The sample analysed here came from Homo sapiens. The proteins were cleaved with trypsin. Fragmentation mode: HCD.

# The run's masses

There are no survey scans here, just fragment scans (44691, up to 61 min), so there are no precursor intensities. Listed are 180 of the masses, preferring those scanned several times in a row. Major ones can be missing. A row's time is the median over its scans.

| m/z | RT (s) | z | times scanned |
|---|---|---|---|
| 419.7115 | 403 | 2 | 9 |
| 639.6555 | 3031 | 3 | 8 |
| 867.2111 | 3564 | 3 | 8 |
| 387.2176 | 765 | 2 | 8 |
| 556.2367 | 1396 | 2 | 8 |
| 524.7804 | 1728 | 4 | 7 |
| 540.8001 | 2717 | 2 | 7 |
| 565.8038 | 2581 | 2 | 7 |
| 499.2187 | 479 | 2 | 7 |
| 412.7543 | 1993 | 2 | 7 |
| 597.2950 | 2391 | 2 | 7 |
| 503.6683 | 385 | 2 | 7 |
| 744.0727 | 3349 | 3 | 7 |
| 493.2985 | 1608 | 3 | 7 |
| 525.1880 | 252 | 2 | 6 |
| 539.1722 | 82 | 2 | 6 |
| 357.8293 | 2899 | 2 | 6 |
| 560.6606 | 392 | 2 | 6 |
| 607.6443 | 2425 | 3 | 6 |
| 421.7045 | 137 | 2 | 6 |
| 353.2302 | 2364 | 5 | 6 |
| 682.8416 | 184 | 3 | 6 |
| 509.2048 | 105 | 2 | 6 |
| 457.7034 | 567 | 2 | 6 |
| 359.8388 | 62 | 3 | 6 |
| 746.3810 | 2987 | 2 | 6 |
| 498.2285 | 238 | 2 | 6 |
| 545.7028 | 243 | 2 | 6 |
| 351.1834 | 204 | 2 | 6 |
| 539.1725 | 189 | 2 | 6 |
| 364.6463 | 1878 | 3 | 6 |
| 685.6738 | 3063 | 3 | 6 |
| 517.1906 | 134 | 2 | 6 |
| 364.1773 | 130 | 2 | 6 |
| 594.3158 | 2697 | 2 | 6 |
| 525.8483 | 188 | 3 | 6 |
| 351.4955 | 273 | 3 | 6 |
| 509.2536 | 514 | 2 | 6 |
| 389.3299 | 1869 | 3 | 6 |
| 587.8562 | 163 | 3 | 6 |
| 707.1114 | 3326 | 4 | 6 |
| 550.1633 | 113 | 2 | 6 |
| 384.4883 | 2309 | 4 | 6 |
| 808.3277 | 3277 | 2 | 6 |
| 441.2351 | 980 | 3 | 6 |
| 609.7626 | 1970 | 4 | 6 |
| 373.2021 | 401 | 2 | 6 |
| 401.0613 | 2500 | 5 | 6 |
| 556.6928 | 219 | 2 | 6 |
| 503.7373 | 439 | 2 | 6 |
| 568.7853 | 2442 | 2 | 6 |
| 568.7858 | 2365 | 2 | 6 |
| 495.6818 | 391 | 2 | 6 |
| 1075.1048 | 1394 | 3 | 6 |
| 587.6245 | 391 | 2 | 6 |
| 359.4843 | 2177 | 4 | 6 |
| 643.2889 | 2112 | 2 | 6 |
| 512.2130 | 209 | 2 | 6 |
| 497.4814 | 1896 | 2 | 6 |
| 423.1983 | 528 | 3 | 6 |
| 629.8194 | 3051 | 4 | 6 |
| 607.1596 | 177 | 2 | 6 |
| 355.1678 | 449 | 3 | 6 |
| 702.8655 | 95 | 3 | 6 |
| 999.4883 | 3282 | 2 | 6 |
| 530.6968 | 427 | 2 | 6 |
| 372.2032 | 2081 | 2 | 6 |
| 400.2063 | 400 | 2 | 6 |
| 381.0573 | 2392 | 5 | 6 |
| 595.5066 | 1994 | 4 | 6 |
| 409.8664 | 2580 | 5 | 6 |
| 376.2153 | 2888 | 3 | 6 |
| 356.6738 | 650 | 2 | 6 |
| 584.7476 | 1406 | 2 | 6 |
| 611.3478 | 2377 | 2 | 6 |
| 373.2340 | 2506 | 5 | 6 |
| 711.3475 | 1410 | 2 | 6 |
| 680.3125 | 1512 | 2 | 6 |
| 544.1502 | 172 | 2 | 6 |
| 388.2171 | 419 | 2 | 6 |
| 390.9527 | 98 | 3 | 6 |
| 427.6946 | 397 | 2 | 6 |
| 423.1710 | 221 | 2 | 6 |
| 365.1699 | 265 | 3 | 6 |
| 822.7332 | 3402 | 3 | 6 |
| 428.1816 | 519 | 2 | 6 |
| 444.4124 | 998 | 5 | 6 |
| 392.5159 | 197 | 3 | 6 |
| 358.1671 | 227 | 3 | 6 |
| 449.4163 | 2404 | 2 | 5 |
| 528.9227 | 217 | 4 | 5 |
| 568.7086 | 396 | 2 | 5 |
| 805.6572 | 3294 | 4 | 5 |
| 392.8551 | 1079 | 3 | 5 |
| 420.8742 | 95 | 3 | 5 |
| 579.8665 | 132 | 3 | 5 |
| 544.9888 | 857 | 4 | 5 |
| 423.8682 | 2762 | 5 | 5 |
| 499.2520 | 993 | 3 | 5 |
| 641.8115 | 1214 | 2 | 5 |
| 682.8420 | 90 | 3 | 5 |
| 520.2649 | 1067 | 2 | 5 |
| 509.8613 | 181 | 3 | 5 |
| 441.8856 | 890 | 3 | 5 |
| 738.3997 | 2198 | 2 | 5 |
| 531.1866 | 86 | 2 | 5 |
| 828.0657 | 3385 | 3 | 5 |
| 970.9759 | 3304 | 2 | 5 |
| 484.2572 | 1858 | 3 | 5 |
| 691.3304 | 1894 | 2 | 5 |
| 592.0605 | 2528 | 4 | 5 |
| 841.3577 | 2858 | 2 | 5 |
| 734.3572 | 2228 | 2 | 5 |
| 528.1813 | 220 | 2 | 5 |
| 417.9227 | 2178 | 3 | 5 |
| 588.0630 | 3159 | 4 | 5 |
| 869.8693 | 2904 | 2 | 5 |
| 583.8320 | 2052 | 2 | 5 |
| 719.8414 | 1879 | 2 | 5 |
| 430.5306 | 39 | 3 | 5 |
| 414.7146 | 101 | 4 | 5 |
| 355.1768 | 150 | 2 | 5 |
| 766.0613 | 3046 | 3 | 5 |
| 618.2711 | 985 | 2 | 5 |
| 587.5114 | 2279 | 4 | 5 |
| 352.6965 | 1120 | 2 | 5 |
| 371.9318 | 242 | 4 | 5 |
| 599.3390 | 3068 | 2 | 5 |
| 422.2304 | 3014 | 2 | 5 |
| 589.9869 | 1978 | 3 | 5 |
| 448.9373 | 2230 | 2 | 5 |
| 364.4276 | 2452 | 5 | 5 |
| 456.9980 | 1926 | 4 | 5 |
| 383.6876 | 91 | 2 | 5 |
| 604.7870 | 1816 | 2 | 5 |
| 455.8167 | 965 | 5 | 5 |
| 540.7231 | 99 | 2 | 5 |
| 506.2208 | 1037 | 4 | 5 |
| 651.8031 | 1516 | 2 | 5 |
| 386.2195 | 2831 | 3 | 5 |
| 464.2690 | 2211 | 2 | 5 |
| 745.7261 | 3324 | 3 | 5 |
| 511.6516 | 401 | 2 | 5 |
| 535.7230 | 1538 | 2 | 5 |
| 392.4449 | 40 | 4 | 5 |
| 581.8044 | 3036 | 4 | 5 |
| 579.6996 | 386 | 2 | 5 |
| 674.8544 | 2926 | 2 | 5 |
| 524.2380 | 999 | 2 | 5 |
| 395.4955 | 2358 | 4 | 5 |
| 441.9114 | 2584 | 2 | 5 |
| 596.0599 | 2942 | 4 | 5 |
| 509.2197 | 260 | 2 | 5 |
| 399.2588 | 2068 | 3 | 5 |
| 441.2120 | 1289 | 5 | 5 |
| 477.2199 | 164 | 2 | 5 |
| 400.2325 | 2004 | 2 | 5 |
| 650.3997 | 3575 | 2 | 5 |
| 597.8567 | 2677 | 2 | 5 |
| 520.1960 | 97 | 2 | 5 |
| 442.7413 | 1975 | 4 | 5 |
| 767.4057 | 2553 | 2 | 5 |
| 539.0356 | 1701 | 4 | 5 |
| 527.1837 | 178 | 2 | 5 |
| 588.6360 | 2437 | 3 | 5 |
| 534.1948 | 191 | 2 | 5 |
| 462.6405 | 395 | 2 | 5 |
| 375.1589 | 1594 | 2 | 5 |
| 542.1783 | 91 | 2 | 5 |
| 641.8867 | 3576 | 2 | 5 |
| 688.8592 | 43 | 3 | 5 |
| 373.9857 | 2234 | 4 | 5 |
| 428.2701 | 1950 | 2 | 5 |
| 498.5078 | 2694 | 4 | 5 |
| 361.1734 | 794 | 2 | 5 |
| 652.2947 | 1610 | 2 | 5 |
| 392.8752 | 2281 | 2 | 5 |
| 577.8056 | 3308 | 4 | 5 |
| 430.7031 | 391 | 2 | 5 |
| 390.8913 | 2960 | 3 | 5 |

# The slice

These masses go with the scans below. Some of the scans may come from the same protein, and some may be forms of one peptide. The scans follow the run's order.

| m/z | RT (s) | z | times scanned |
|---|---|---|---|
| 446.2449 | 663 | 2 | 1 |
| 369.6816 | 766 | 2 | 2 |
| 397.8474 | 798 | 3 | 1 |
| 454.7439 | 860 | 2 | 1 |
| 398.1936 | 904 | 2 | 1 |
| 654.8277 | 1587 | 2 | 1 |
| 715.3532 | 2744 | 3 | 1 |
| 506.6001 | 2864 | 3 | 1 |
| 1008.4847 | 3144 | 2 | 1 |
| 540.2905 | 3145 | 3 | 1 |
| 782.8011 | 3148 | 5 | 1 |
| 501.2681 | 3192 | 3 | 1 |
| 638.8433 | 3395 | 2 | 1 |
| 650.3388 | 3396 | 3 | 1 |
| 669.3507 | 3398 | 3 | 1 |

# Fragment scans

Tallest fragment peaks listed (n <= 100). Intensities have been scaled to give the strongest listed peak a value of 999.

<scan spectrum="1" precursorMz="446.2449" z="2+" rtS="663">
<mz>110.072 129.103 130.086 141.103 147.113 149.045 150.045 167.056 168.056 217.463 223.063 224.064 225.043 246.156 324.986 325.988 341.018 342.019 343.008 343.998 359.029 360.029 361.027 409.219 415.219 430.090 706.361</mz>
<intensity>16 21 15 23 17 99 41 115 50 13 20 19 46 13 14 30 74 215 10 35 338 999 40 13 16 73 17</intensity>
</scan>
Putative peptide: (cam)-KTEITDK (25%) / K(cam)TEITDK (10%)
The site of the modification is ambiguous.
Source protein: RuvB-like 1 (RUVBL1, Q9Y265), if the peptide is right
Ions assigned, taking the likeliest candidate: y1-H2O 129.103, y1 147.113, y6 706.361, y1-NH3 130.086

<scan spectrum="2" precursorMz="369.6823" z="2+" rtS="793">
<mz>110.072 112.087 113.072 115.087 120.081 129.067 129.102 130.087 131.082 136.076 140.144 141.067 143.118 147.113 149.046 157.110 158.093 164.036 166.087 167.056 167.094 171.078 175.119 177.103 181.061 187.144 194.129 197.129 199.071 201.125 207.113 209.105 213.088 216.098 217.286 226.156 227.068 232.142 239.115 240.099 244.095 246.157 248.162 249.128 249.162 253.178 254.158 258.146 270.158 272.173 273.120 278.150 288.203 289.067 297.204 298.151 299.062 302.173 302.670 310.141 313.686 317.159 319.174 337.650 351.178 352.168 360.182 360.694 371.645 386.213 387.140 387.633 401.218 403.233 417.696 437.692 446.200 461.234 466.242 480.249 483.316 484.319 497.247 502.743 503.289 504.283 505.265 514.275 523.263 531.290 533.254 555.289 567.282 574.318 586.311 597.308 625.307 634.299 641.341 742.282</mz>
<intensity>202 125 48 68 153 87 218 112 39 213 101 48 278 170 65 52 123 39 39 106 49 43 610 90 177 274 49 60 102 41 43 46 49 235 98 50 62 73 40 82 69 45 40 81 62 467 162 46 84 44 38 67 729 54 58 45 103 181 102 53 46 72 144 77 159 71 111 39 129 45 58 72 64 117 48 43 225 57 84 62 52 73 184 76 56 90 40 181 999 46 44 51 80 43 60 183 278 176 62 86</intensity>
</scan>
Putative peptide: SQGFSGR (90%)
Source protein: Keratin, type II cytoskeletal 3 (KRT3, P12035) (or a close relative), a common contaminant
Ions assigned: y5 523.263, y1 175.119, b2 216.098, y6-NH3 634.299, F immonium 120.081, y3 319.174, R-NH3 immonium 112.087, y1-NH3 158.093, b2-NH3 199.071, y4 466.242, y2 232.142, y6-H2O++ 317.159, y1-H2O 157.110, b3 273.120

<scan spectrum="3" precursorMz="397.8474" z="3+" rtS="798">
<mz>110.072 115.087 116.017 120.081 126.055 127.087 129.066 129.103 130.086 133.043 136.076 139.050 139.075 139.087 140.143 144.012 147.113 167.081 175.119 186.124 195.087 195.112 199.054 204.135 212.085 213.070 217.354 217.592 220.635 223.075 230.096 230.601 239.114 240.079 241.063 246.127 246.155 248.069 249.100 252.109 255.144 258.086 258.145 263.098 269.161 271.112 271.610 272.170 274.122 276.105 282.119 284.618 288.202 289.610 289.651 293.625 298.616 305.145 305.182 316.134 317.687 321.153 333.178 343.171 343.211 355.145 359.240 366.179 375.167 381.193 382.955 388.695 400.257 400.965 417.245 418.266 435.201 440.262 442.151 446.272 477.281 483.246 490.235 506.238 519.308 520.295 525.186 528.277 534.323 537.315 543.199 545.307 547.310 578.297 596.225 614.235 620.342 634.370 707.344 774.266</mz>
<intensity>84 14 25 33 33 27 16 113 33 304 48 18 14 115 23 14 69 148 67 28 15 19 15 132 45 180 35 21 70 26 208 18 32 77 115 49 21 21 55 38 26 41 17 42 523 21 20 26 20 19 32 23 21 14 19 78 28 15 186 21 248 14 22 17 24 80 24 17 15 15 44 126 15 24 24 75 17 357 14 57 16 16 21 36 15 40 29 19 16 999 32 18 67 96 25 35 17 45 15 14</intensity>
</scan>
Putative peptide: SGHC(cam)TAC(cam)LTGK (90%)
Source protein: Amidophosphoribosyltransferase (PPAT, Q06203)
Ions assigned: C(cam) immonium 133.043, y3 305.182, y2 204.135, y1-H2O 129.103, y5 578.297, H immonium 110.072, y4 418.266, y1 147.113, b5-H2O++ 263.098, b6 614.235, y1-NH3 130.086, b5 543.199, b3 282.119, b5-H2O 525.186, b6-H2O++ 298.616, y2-H2O 186.124, b6-H2O 596.225, y5++ 289.651, y4-H2O 400.257, b7 774.266, b4 442.151

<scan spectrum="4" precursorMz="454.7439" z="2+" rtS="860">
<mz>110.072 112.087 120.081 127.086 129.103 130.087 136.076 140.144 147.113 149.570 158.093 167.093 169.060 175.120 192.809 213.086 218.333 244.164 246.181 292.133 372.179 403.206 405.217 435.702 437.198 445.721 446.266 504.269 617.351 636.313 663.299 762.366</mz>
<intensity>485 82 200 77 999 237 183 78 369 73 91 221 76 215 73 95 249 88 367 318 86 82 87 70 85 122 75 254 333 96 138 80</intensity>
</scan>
Putative peptide: M(diox)KIEEVK (90%)
Source protein: RuvB-like 1 (RUVBL1, Q9Y265)
Ions assigned: y1-H2O 129.103, y1 147.113, y2 246.181, y5 617.351, b2 292.133, y4 504.269, y1-NH3 130.087, b5 663.299, b3 405.217, internal-IEE 372.179, b6 762.366

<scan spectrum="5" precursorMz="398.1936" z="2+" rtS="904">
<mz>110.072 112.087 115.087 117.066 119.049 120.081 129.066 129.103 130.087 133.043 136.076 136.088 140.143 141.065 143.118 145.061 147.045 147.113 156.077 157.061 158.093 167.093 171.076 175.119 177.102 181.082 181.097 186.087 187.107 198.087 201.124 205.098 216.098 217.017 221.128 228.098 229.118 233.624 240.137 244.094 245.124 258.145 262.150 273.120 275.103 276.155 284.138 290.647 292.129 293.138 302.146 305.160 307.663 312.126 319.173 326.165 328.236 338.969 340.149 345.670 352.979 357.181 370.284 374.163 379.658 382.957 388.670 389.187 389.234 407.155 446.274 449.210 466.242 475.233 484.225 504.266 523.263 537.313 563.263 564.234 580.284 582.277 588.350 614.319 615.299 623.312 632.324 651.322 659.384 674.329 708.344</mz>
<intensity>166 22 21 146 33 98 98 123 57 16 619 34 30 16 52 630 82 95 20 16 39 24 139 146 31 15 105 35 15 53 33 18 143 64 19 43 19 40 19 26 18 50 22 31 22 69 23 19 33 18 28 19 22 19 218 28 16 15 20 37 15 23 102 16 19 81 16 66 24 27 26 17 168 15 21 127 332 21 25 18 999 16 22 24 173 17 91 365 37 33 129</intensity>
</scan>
Putative peptide: SGAGGFGSR (99%)
Source protein: Keratin, type II cytoskeletal 3 (KRT3, P12035) (or a close relative), a common contaminant
Ions assigned: y6 580.284, b2 145.061, y7 651.322, y5 523.263, y3 319.173, y4 466.242, a2 117.066, y1 175.119, b3 216.098, y8 708.344, internal-GA 129.066, F immonium 120.081, p-H2O++ 389.187, b3-H2O 198.087, y4++ 233.624, y1-NH3 158.093, y8-H2O++ 345.670, internal-GAG 186.087, internal-FGS 292.129, internal-GF-CO 177.102, b4 273.120, y7++ 326.165, y3-NH3 302.146, y6-NH3 563.263, R-NH3 immonium 112.087, y2 262.150, y6++ 290.647, internal-GF 205.098, y2-NH3 245.124

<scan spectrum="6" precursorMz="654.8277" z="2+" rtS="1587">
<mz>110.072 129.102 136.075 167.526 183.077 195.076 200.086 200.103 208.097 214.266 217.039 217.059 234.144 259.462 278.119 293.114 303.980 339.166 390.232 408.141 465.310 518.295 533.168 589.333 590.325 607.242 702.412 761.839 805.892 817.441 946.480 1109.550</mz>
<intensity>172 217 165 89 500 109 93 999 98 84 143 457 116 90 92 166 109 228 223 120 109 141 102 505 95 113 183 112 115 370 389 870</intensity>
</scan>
Putative peptide: AQYEDIAQRSK (90%)
Source protein: Keratin, type II cytoskeletal 3 (KRT3, P12035) (or a close relative), a common contaminant
Ions assigned: b2 200.103, y9 1109.550, y5 589.333, b2-NH3 183.077, y8 946.480, y7 817.441, y6 702.412, Y immonium 136.075, y4 518.295, y2 234.144, b5 607.242

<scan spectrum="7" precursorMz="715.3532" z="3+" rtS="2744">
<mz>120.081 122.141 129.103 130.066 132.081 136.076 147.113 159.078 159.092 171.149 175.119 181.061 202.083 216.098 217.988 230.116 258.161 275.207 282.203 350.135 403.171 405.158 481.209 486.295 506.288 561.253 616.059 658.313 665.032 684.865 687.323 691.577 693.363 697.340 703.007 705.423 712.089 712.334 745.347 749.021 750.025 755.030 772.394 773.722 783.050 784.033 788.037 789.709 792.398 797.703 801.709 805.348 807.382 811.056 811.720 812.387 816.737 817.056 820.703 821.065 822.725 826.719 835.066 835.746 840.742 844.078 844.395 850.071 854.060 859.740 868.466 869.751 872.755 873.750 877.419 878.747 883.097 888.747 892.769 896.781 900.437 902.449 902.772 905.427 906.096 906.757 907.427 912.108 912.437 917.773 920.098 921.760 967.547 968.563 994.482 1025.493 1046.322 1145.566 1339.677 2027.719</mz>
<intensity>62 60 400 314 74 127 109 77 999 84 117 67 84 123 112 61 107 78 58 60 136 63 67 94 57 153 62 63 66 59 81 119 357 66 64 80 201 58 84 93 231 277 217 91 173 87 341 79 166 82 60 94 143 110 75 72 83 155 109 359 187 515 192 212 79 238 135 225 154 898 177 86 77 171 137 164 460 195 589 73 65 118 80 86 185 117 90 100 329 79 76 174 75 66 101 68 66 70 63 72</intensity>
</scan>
Putative peptide: (cam)-VPFC(cam)PM(ox)VGSEVYSTEIKK (40%)
Source protein: RuvB-like 1 (RUVBL1, Q9Y265), if the peptide is right
Ions assigned: a1 129.103, y7 868.466, y14++ 792.398, b4 561.253, Y immonium 136.076, y1 147.113, y17++ 994.482, b6 805.348, y6 705.423, y2 275.207, y8 967.547, b5 658.313, F immonium 120.081

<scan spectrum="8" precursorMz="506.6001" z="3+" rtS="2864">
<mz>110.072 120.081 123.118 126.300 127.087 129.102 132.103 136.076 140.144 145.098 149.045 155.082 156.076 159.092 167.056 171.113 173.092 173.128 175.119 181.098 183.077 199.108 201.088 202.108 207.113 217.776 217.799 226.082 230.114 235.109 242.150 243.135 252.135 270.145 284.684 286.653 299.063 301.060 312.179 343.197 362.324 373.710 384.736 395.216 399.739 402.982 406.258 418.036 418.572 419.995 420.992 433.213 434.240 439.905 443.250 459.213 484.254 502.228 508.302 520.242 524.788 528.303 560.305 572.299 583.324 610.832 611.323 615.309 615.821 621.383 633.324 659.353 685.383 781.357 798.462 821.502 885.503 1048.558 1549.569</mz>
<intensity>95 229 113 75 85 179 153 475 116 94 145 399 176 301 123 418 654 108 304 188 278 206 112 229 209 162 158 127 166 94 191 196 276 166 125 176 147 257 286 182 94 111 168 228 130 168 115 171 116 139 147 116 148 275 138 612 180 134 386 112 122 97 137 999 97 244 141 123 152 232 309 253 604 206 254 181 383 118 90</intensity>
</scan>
Putative peptide: EAPTAYSLLIM(ox)HR (99%)
Source protein: Amidophosphoribosyltransferase (PPAT, Q06203)
Ions assigned: y4 572.299, a2 173.092, y3 459.213, y5 685.383, Y immonium 136.076, internal-PT-CO 171.113, y4-CH4SO 508.302, y7 885.503, internal-PTAYSL 633.324, y1 175.119, y2 312.179, b2-H2O 183.077, y11+++ 439.905, y6 798.462, y11++ 659.353, y10++ 610.832, y5-CH4SO 621.383, y3-CH4SO 395.216, internal-AY-CO 207.113, internal-PT 199.108, internal-PT-H2O 181.098, y5++ 343.197, y7-CH4SO 821.502, y4++ 286.653, a3 270.145, y3++ 230.114, y7-H2O++ 434.240, y7++ 443.250, y9++ 560.305, y6++ 399.739, y8++ 524.788, y8 1048.558, internal-PTAY 433.213, internal-PTAYS 520.242, b2 201.088, y9-CH4SO++ 528.303, H immonium 110.072, internal-AY 235.109

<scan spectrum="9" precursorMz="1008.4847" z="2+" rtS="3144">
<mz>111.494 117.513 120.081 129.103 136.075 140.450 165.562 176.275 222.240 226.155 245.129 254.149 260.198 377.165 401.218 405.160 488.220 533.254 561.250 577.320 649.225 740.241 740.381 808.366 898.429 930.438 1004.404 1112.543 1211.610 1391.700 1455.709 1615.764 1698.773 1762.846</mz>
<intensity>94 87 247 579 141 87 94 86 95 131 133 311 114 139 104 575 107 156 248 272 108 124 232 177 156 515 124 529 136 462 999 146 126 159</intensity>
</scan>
Putative peptide: (cam)-VPFC(cam)PM(ox)VGSEVYSTEIK (80%)
Source protein: RuvB-like 1 (RUVBL1, Q9Y265), if the peptide is right
Ions assigned: y13 1455.709, a1 129.103, internal-PFC(cam) 405.160, y10 1112.543, y16++ 930.438, y13-CH4SO 1391.700, b2 254.149, y5 577.320, b4 561.250, F immonium 120.081, y6 740.381, y14++ 808.366, a4 533.254, y16-CH4SO++ 898.429, y14 1615.764, Y immonium 136.075, y11 1211.610, internal-PF 245.129, a2 226.155, y2 260.198, internal-PM(ox)VGS 488.220, b3 401.218

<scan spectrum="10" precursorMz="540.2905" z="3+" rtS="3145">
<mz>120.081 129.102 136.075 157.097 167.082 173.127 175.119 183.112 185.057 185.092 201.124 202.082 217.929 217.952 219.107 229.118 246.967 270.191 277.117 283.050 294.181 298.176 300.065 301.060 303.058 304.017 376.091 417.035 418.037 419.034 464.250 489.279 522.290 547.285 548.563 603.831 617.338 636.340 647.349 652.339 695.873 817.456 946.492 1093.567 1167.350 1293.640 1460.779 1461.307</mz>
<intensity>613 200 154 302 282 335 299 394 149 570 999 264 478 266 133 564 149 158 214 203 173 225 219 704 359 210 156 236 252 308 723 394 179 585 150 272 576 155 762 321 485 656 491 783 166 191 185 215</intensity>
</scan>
Putative peptide: LDPSIFESLQK(cam)ER (40%) / LDPSIFESLQKE(cam)R (30%)
The site of the modification is ambiguous.
Source protein: RuvB-like 1 (RUVBL1, Q9Y265), if the peptide is right
Ions assigned, taking the likeliest candidate: a2 201.124, y8 1093.567, y10++ 647.349, y11+++ 464.250, y6 817.456, F immonium 120.081, y8++ 547.285, y4 617.338, internal-PS 185.092, b2 229.118, y7 946.492, y11++ 695.873, y3 489.279, internal-PS-CO 157.097, y1 175.119, internal-PS-H2O 167.082, y9++ 603.831, a3 298.176, internal-FE 277.117

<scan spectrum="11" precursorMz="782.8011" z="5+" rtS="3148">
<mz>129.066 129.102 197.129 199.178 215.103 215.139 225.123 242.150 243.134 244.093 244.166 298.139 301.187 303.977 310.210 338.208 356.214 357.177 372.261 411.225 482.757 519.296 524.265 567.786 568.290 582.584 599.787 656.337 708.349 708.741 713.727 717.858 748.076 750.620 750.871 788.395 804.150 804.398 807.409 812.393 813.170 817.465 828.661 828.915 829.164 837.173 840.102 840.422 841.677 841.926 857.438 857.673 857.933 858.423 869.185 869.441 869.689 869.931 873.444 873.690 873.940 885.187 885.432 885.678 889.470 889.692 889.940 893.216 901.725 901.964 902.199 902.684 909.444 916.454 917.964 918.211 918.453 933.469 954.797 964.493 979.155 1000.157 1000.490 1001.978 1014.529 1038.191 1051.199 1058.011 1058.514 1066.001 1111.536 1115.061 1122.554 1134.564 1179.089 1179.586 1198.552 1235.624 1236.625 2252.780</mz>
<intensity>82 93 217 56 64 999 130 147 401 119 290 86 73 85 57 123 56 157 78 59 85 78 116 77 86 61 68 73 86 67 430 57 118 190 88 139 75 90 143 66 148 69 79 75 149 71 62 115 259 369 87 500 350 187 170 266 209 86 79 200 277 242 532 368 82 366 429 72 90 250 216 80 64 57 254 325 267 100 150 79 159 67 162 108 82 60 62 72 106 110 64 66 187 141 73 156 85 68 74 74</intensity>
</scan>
Putative peptide: EIIQDVTLHDLDVANARPQGGQDILSMM(diox)GQLM(ox)KPK (30%)
Source protein: RuvB-like 1 (RUVBL1, Q9Y265), if the peptide is right
Ions assigned: a2 215.139, b2 243.134, y2 244.166, y27+++ isotope 1000.490, y10-CH4SO 1134.564, b2-H2O 225.123, b3-H2O 338.208, y1-H2O 129.102, y10-CH4SO++ isotope 568.290, y10 1198.552, y4 519.296, y3 372.261, y10-CH4SO++ 567.786, y11++ 656.337, y7 817.465, y10++ 599.787, y27+++ 1000.157, y9 1111.536, y23+++ 840.102, b3 356.214

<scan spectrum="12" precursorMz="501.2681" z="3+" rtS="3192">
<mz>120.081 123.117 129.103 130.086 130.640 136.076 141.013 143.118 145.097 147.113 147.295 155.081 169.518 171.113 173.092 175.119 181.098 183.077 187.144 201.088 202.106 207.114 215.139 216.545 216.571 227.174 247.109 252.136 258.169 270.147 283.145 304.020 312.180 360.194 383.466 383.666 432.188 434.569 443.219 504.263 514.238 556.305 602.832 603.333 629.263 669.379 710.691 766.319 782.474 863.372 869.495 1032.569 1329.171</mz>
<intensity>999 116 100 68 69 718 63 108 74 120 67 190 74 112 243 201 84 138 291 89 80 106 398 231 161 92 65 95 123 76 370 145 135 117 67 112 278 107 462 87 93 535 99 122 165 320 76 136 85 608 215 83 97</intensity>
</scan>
Against scan 8, the neutral mass is about 16.00 Da lighter. Shared peaks include that scan's b2, y1 and y2. Shifted by that mass: scan 8's y3 to 443.219, y4 to 556.305, y6 to 782.474, y7 to 869.495, y8 to 1032.569.
Putative peptide: EAPTAYSLLIMHR (99%)
Source protein: Amidophosphoribosyltransferase (PPAT, Q06203)
Ions assigned: Y immonium 136.076, y4 556.305, y3 443.219, a2 173.092, y7 869.495, y1 175.119, b2-H2O 183.077, y2 312.180, y10++ isotope 603.333, y10++ 602.832, b2 201.088, y6 782.474, y8 1032.569, a3 270.147

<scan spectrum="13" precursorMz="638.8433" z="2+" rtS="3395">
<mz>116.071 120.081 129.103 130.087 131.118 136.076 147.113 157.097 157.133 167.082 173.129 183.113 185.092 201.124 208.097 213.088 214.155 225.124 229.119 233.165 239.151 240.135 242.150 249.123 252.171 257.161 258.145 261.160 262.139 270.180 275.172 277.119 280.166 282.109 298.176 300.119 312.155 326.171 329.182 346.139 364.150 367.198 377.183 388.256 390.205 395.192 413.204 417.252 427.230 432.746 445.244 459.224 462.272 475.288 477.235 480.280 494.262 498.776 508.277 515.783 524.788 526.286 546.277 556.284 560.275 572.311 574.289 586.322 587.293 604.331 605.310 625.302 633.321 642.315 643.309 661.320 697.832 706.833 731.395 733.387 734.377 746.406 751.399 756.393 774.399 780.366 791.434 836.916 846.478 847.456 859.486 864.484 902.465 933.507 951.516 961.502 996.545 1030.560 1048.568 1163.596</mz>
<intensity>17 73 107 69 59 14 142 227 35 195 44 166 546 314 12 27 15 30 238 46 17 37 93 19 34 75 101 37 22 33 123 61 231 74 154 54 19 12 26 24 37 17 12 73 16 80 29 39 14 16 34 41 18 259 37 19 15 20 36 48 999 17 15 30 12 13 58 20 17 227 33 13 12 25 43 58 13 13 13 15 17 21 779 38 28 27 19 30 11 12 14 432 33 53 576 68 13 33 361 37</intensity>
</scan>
Putative peptide: LDPSIFESLQK (99%)
Source protein: RuvB-like 1 (RUVBL1, Q9Y265)
Ions assigned: y9++ 524.788, y6 751.399, y8 951.516, internal-PS 185.092, y7 864.484, y9 1048.568, a2 201.124, y4 475.288, b2 229.119, internal-PS-CO 157.097, y5 604.331, internal-PS-H2O 167.082, a3 298.176, y1 147.113, y2 275.172, y1-H2O 129.103, y2-NH3 258.145, internal-LQ 242.150, b4-H2O 395.192, y2-H2O 257.161, internal-DPS-H2O 282.109, y3 388.256, F immonium 120.081, y1-NH3 130.087, internal-FE 277.119, internal-PSIFE 574.289, internal-PSIFES 661.320, internal-DPS 300.119, y8-H2O 933.507, y9-H2O++ 515.783, internal-IF-CO 233.165, internal-SIFE 477.235, y10 1163.596, internal-FES 364.150, internal-IF 261.160, b5-H2O 508.277, internal-PSIF 445.244, y9-H2O 1030.560, b4 413.204, internal-DP 213.088, internal-SLQ 329.182, internal-FES-H2O 346.139, y5-H2O 586.322, internal-FE-CO 249.123, y6-NH3 734.377, b5 526.286, y6-H2O++ 367.198, internal-IFE 390.205, y7++ 432.746, internal-LQ-CO 214.155, y6-H2O 733.387, y7-NH3 847.456, b3 326.171, y7-H2O 846.478

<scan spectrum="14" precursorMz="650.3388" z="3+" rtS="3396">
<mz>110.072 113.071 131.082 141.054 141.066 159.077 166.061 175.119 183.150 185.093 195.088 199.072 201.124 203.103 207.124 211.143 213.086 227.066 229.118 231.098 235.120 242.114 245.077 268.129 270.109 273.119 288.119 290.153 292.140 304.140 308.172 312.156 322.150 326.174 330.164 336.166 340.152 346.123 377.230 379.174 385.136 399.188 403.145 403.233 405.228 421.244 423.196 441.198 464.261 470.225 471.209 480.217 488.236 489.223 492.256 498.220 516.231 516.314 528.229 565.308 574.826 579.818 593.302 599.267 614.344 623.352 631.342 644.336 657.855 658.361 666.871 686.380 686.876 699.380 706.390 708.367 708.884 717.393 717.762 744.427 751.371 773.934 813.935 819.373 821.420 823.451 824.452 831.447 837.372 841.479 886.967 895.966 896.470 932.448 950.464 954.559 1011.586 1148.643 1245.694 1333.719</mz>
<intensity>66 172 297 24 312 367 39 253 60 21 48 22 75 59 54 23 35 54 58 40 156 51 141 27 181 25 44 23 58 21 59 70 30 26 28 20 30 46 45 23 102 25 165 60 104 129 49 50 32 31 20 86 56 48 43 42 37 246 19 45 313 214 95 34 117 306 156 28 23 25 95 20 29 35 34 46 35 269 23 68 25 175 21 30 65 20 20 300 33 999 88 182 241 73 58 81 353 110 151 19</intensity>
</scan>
Putative peptide: GTEDITSPHGIPLDLLDR (99%)
Source protein: RuvB-like 1 (RUVBL1, Q9Y265)
Ions assigned: y7 841.479, b2 159.077, y9 1011.586, y10++ 574.826, b2-H2O 141.066, y11++ 623.352, y15++ 831.447, a2 131.082, y13++ 717.393, y1 175.119, y4 516.314, y16++ isotope 896.470, y16++ 895.966, b3-H2O 270.109, y14++ 773.934, b4 403.145, internal-PH 235.120, y5 631.342, y11 1245.694, internal-ED 245.077, y7++ 421.244, y11-H2O++ 614.344, y10 1148.643, internal-PHGI 405.228, b4-H2O 385.136, y12++ 666.871, y16-H2O++ 886.967, y8 954.559, internal-DI-CO 201.124, internal-DIT-H2O 312.156, y6 744.427, H immonium 110.072, internal-IP-CO 183.150, y3 403.233, internal-TE-CO 203.103, internal-HGI 308.172, internal-PHG 292.140, internal-DI 229.118, a5 488.236, internal-PH-CO 207.124, internal-ED-H2O 227.066, internal-TSPH 423.196, b10-H2O++ 489.223, internal-HG 195.088, internal-TED 346.123, b3 288.119, internal-TE 231.098, b5 516.231, y13-NH3++ 708.884, internal-TE-H2O 213.086, b6-H2O 599.267, internal-SPH 322.150, p-H2O+++ 644.336, internal-DIT 330.164, internal-PLD 326.174, y12-NH3++ 658.361, y2-NH3 273.119, internal-SPHG 379.174, internal-IP 211.143, internal-SP 185.093, internal-SPH-H2O 304.140, y7-NH3 824.452

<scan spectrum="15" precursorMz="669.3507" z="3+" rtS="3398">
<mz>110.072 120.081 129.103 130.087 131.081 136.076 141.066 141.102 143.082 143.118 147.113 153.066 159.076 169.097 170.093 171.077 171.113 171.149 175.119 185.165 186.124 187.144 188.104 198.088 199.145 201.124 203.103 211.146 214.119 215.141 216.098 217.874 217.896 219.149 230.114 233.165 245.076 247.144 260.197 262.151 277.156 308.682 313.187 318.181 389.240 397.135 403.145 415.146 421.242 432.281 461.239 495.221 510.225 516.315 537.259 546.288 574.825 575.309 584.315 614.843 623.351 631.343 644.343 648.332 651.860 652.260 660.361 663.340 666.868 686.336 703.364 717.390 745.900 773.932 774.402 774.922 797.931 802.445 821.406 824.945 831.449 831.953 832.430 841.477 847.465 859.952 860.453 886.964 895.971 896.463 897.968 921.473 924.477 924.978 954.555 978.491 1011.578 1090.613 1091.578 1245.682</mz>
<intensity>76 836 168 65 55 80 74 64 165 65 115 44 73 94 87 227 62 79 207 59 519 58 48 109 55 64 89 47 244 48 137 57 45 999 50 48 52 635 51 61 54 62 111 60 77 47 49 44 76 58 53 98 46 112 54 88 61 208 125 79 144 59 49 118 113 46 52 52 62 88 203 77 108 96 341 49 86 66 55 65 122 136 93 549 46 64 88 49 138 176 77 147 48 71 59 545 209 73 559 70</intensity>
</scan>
Relative to scan 14, the neutral mass is about 57.04 Da heavier. The peaks in common include that scan's y10++, y11, y11++, y12++, y13++, y14++, y15++ and y16++.
Putative peptide: (cam)-GTEDITSPHGIPLDLLDR (55%) / GTE(cam)DITSPHGIPLDLLDR (10%)
The site of the modification is ambiguous.
Source protein: RuvB-like 1 (RUVBL1, Q9Y265), if the peptide is right
Ions assigned, taking the likeliest candidate: y7 841.477, y9 1011.578, y1 175.119, y11++ 623.351, y16++ 895.971, b2 216.098, y15++ isotope 831.953, y15++ 831.449, y4 516.315, b2-H2O 198.088, y14++ 773.932, y11-NH3++ 614.843, y13++ 717.390, y7++ 421.242, H immonium 110.072, y11 1245.682, y12++ 666.868, y10++ 574.825, y8 954.555, y5 631.343, p-H2O+++ 663.340, y16-H2O++ 886.964, a2 188.104

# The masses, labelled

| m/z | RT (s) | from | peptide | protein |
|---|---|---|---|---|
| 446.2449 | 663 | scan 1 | (cam)-KTEITDK (only a guess) | RUVBL1, if the peptide is right |
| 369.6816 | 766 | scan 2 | SQGFSGR | KRT3 (or a close relative), a contaminant |
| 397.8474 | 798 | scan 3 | SGHC(cam)TAC(cam)LTGK | PPAT |
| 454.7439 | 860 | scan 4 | M(diox)KIEEVK | RUVBL1 |
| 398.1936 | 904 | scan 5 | SGAGGFGSR | KRT3 (or a close relative), a contaminant |
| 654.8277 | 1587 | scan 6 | AQYEDIAQRSK | KRT3 (or a close relative), a contaminant |
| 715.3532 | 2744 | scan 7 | (cam)-VPFC(cam)PM(ox)VGSEVYSTEIKK (only a guess) | RUVBL1, if the peptide is right |
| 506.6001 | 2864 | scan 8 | EAPTAYSLLIM(ox)HR | PPAT |
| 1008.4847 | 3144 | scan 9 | (cam)-VPFC(cam)PM(ox)VGSEVYSTEIK (uncertain) | RUVBL1, if the peptide is right |
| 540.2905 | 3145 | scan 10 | LDPSIFESLQK(cam)ER (only a guess) | RUVBL1, if the peptide is right |
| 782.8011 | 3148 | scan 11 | EIIQDVTLHDLDVANARPQGGQDILSMM(diox)GQLM(ox)KPK (only a guess) | RUVBL1, if the peptide is right |
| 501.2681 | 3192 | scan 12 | EAPTAYSLLIMHR | PPAT |
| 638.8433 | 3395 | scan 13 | LDPSIFESLQK | RUVBL1 |
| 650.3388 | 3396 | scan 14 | GTEDITSPHGIPLDLLDR | RUVBL1 |
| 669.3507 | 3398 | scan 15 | (cam)-GTEDITSPHGIPLDLLDR (uncertain) | RUVBL1, if the peptide is right |

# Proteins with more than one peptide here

- Scans 2, 5 and 6: 3 peptides of Keratin, type II cytoskeletal 3 (KRT3, P12035), a common contaminant. These scans cover residues 13-19, 47-55 and 376-386 of its 628 residues. 1 of the peptides could also come from a close relative.
- Scans 3, 8 and 12: 2 peptides of Amidophosphoribosyltransferase (PPAT, Q06203). These scans cover residues 179-191 and 500-510 of its 517 residues.
- Scans 4, 13 and 14: 3 peptides of RuvB-like 1 (RUVBL1, Q9Y265). These scans cover residues 1-7, 172-182 and 340-357 of its 456 residues. Scans 1, 7, 9, 10, 11 and 15 may belong here too.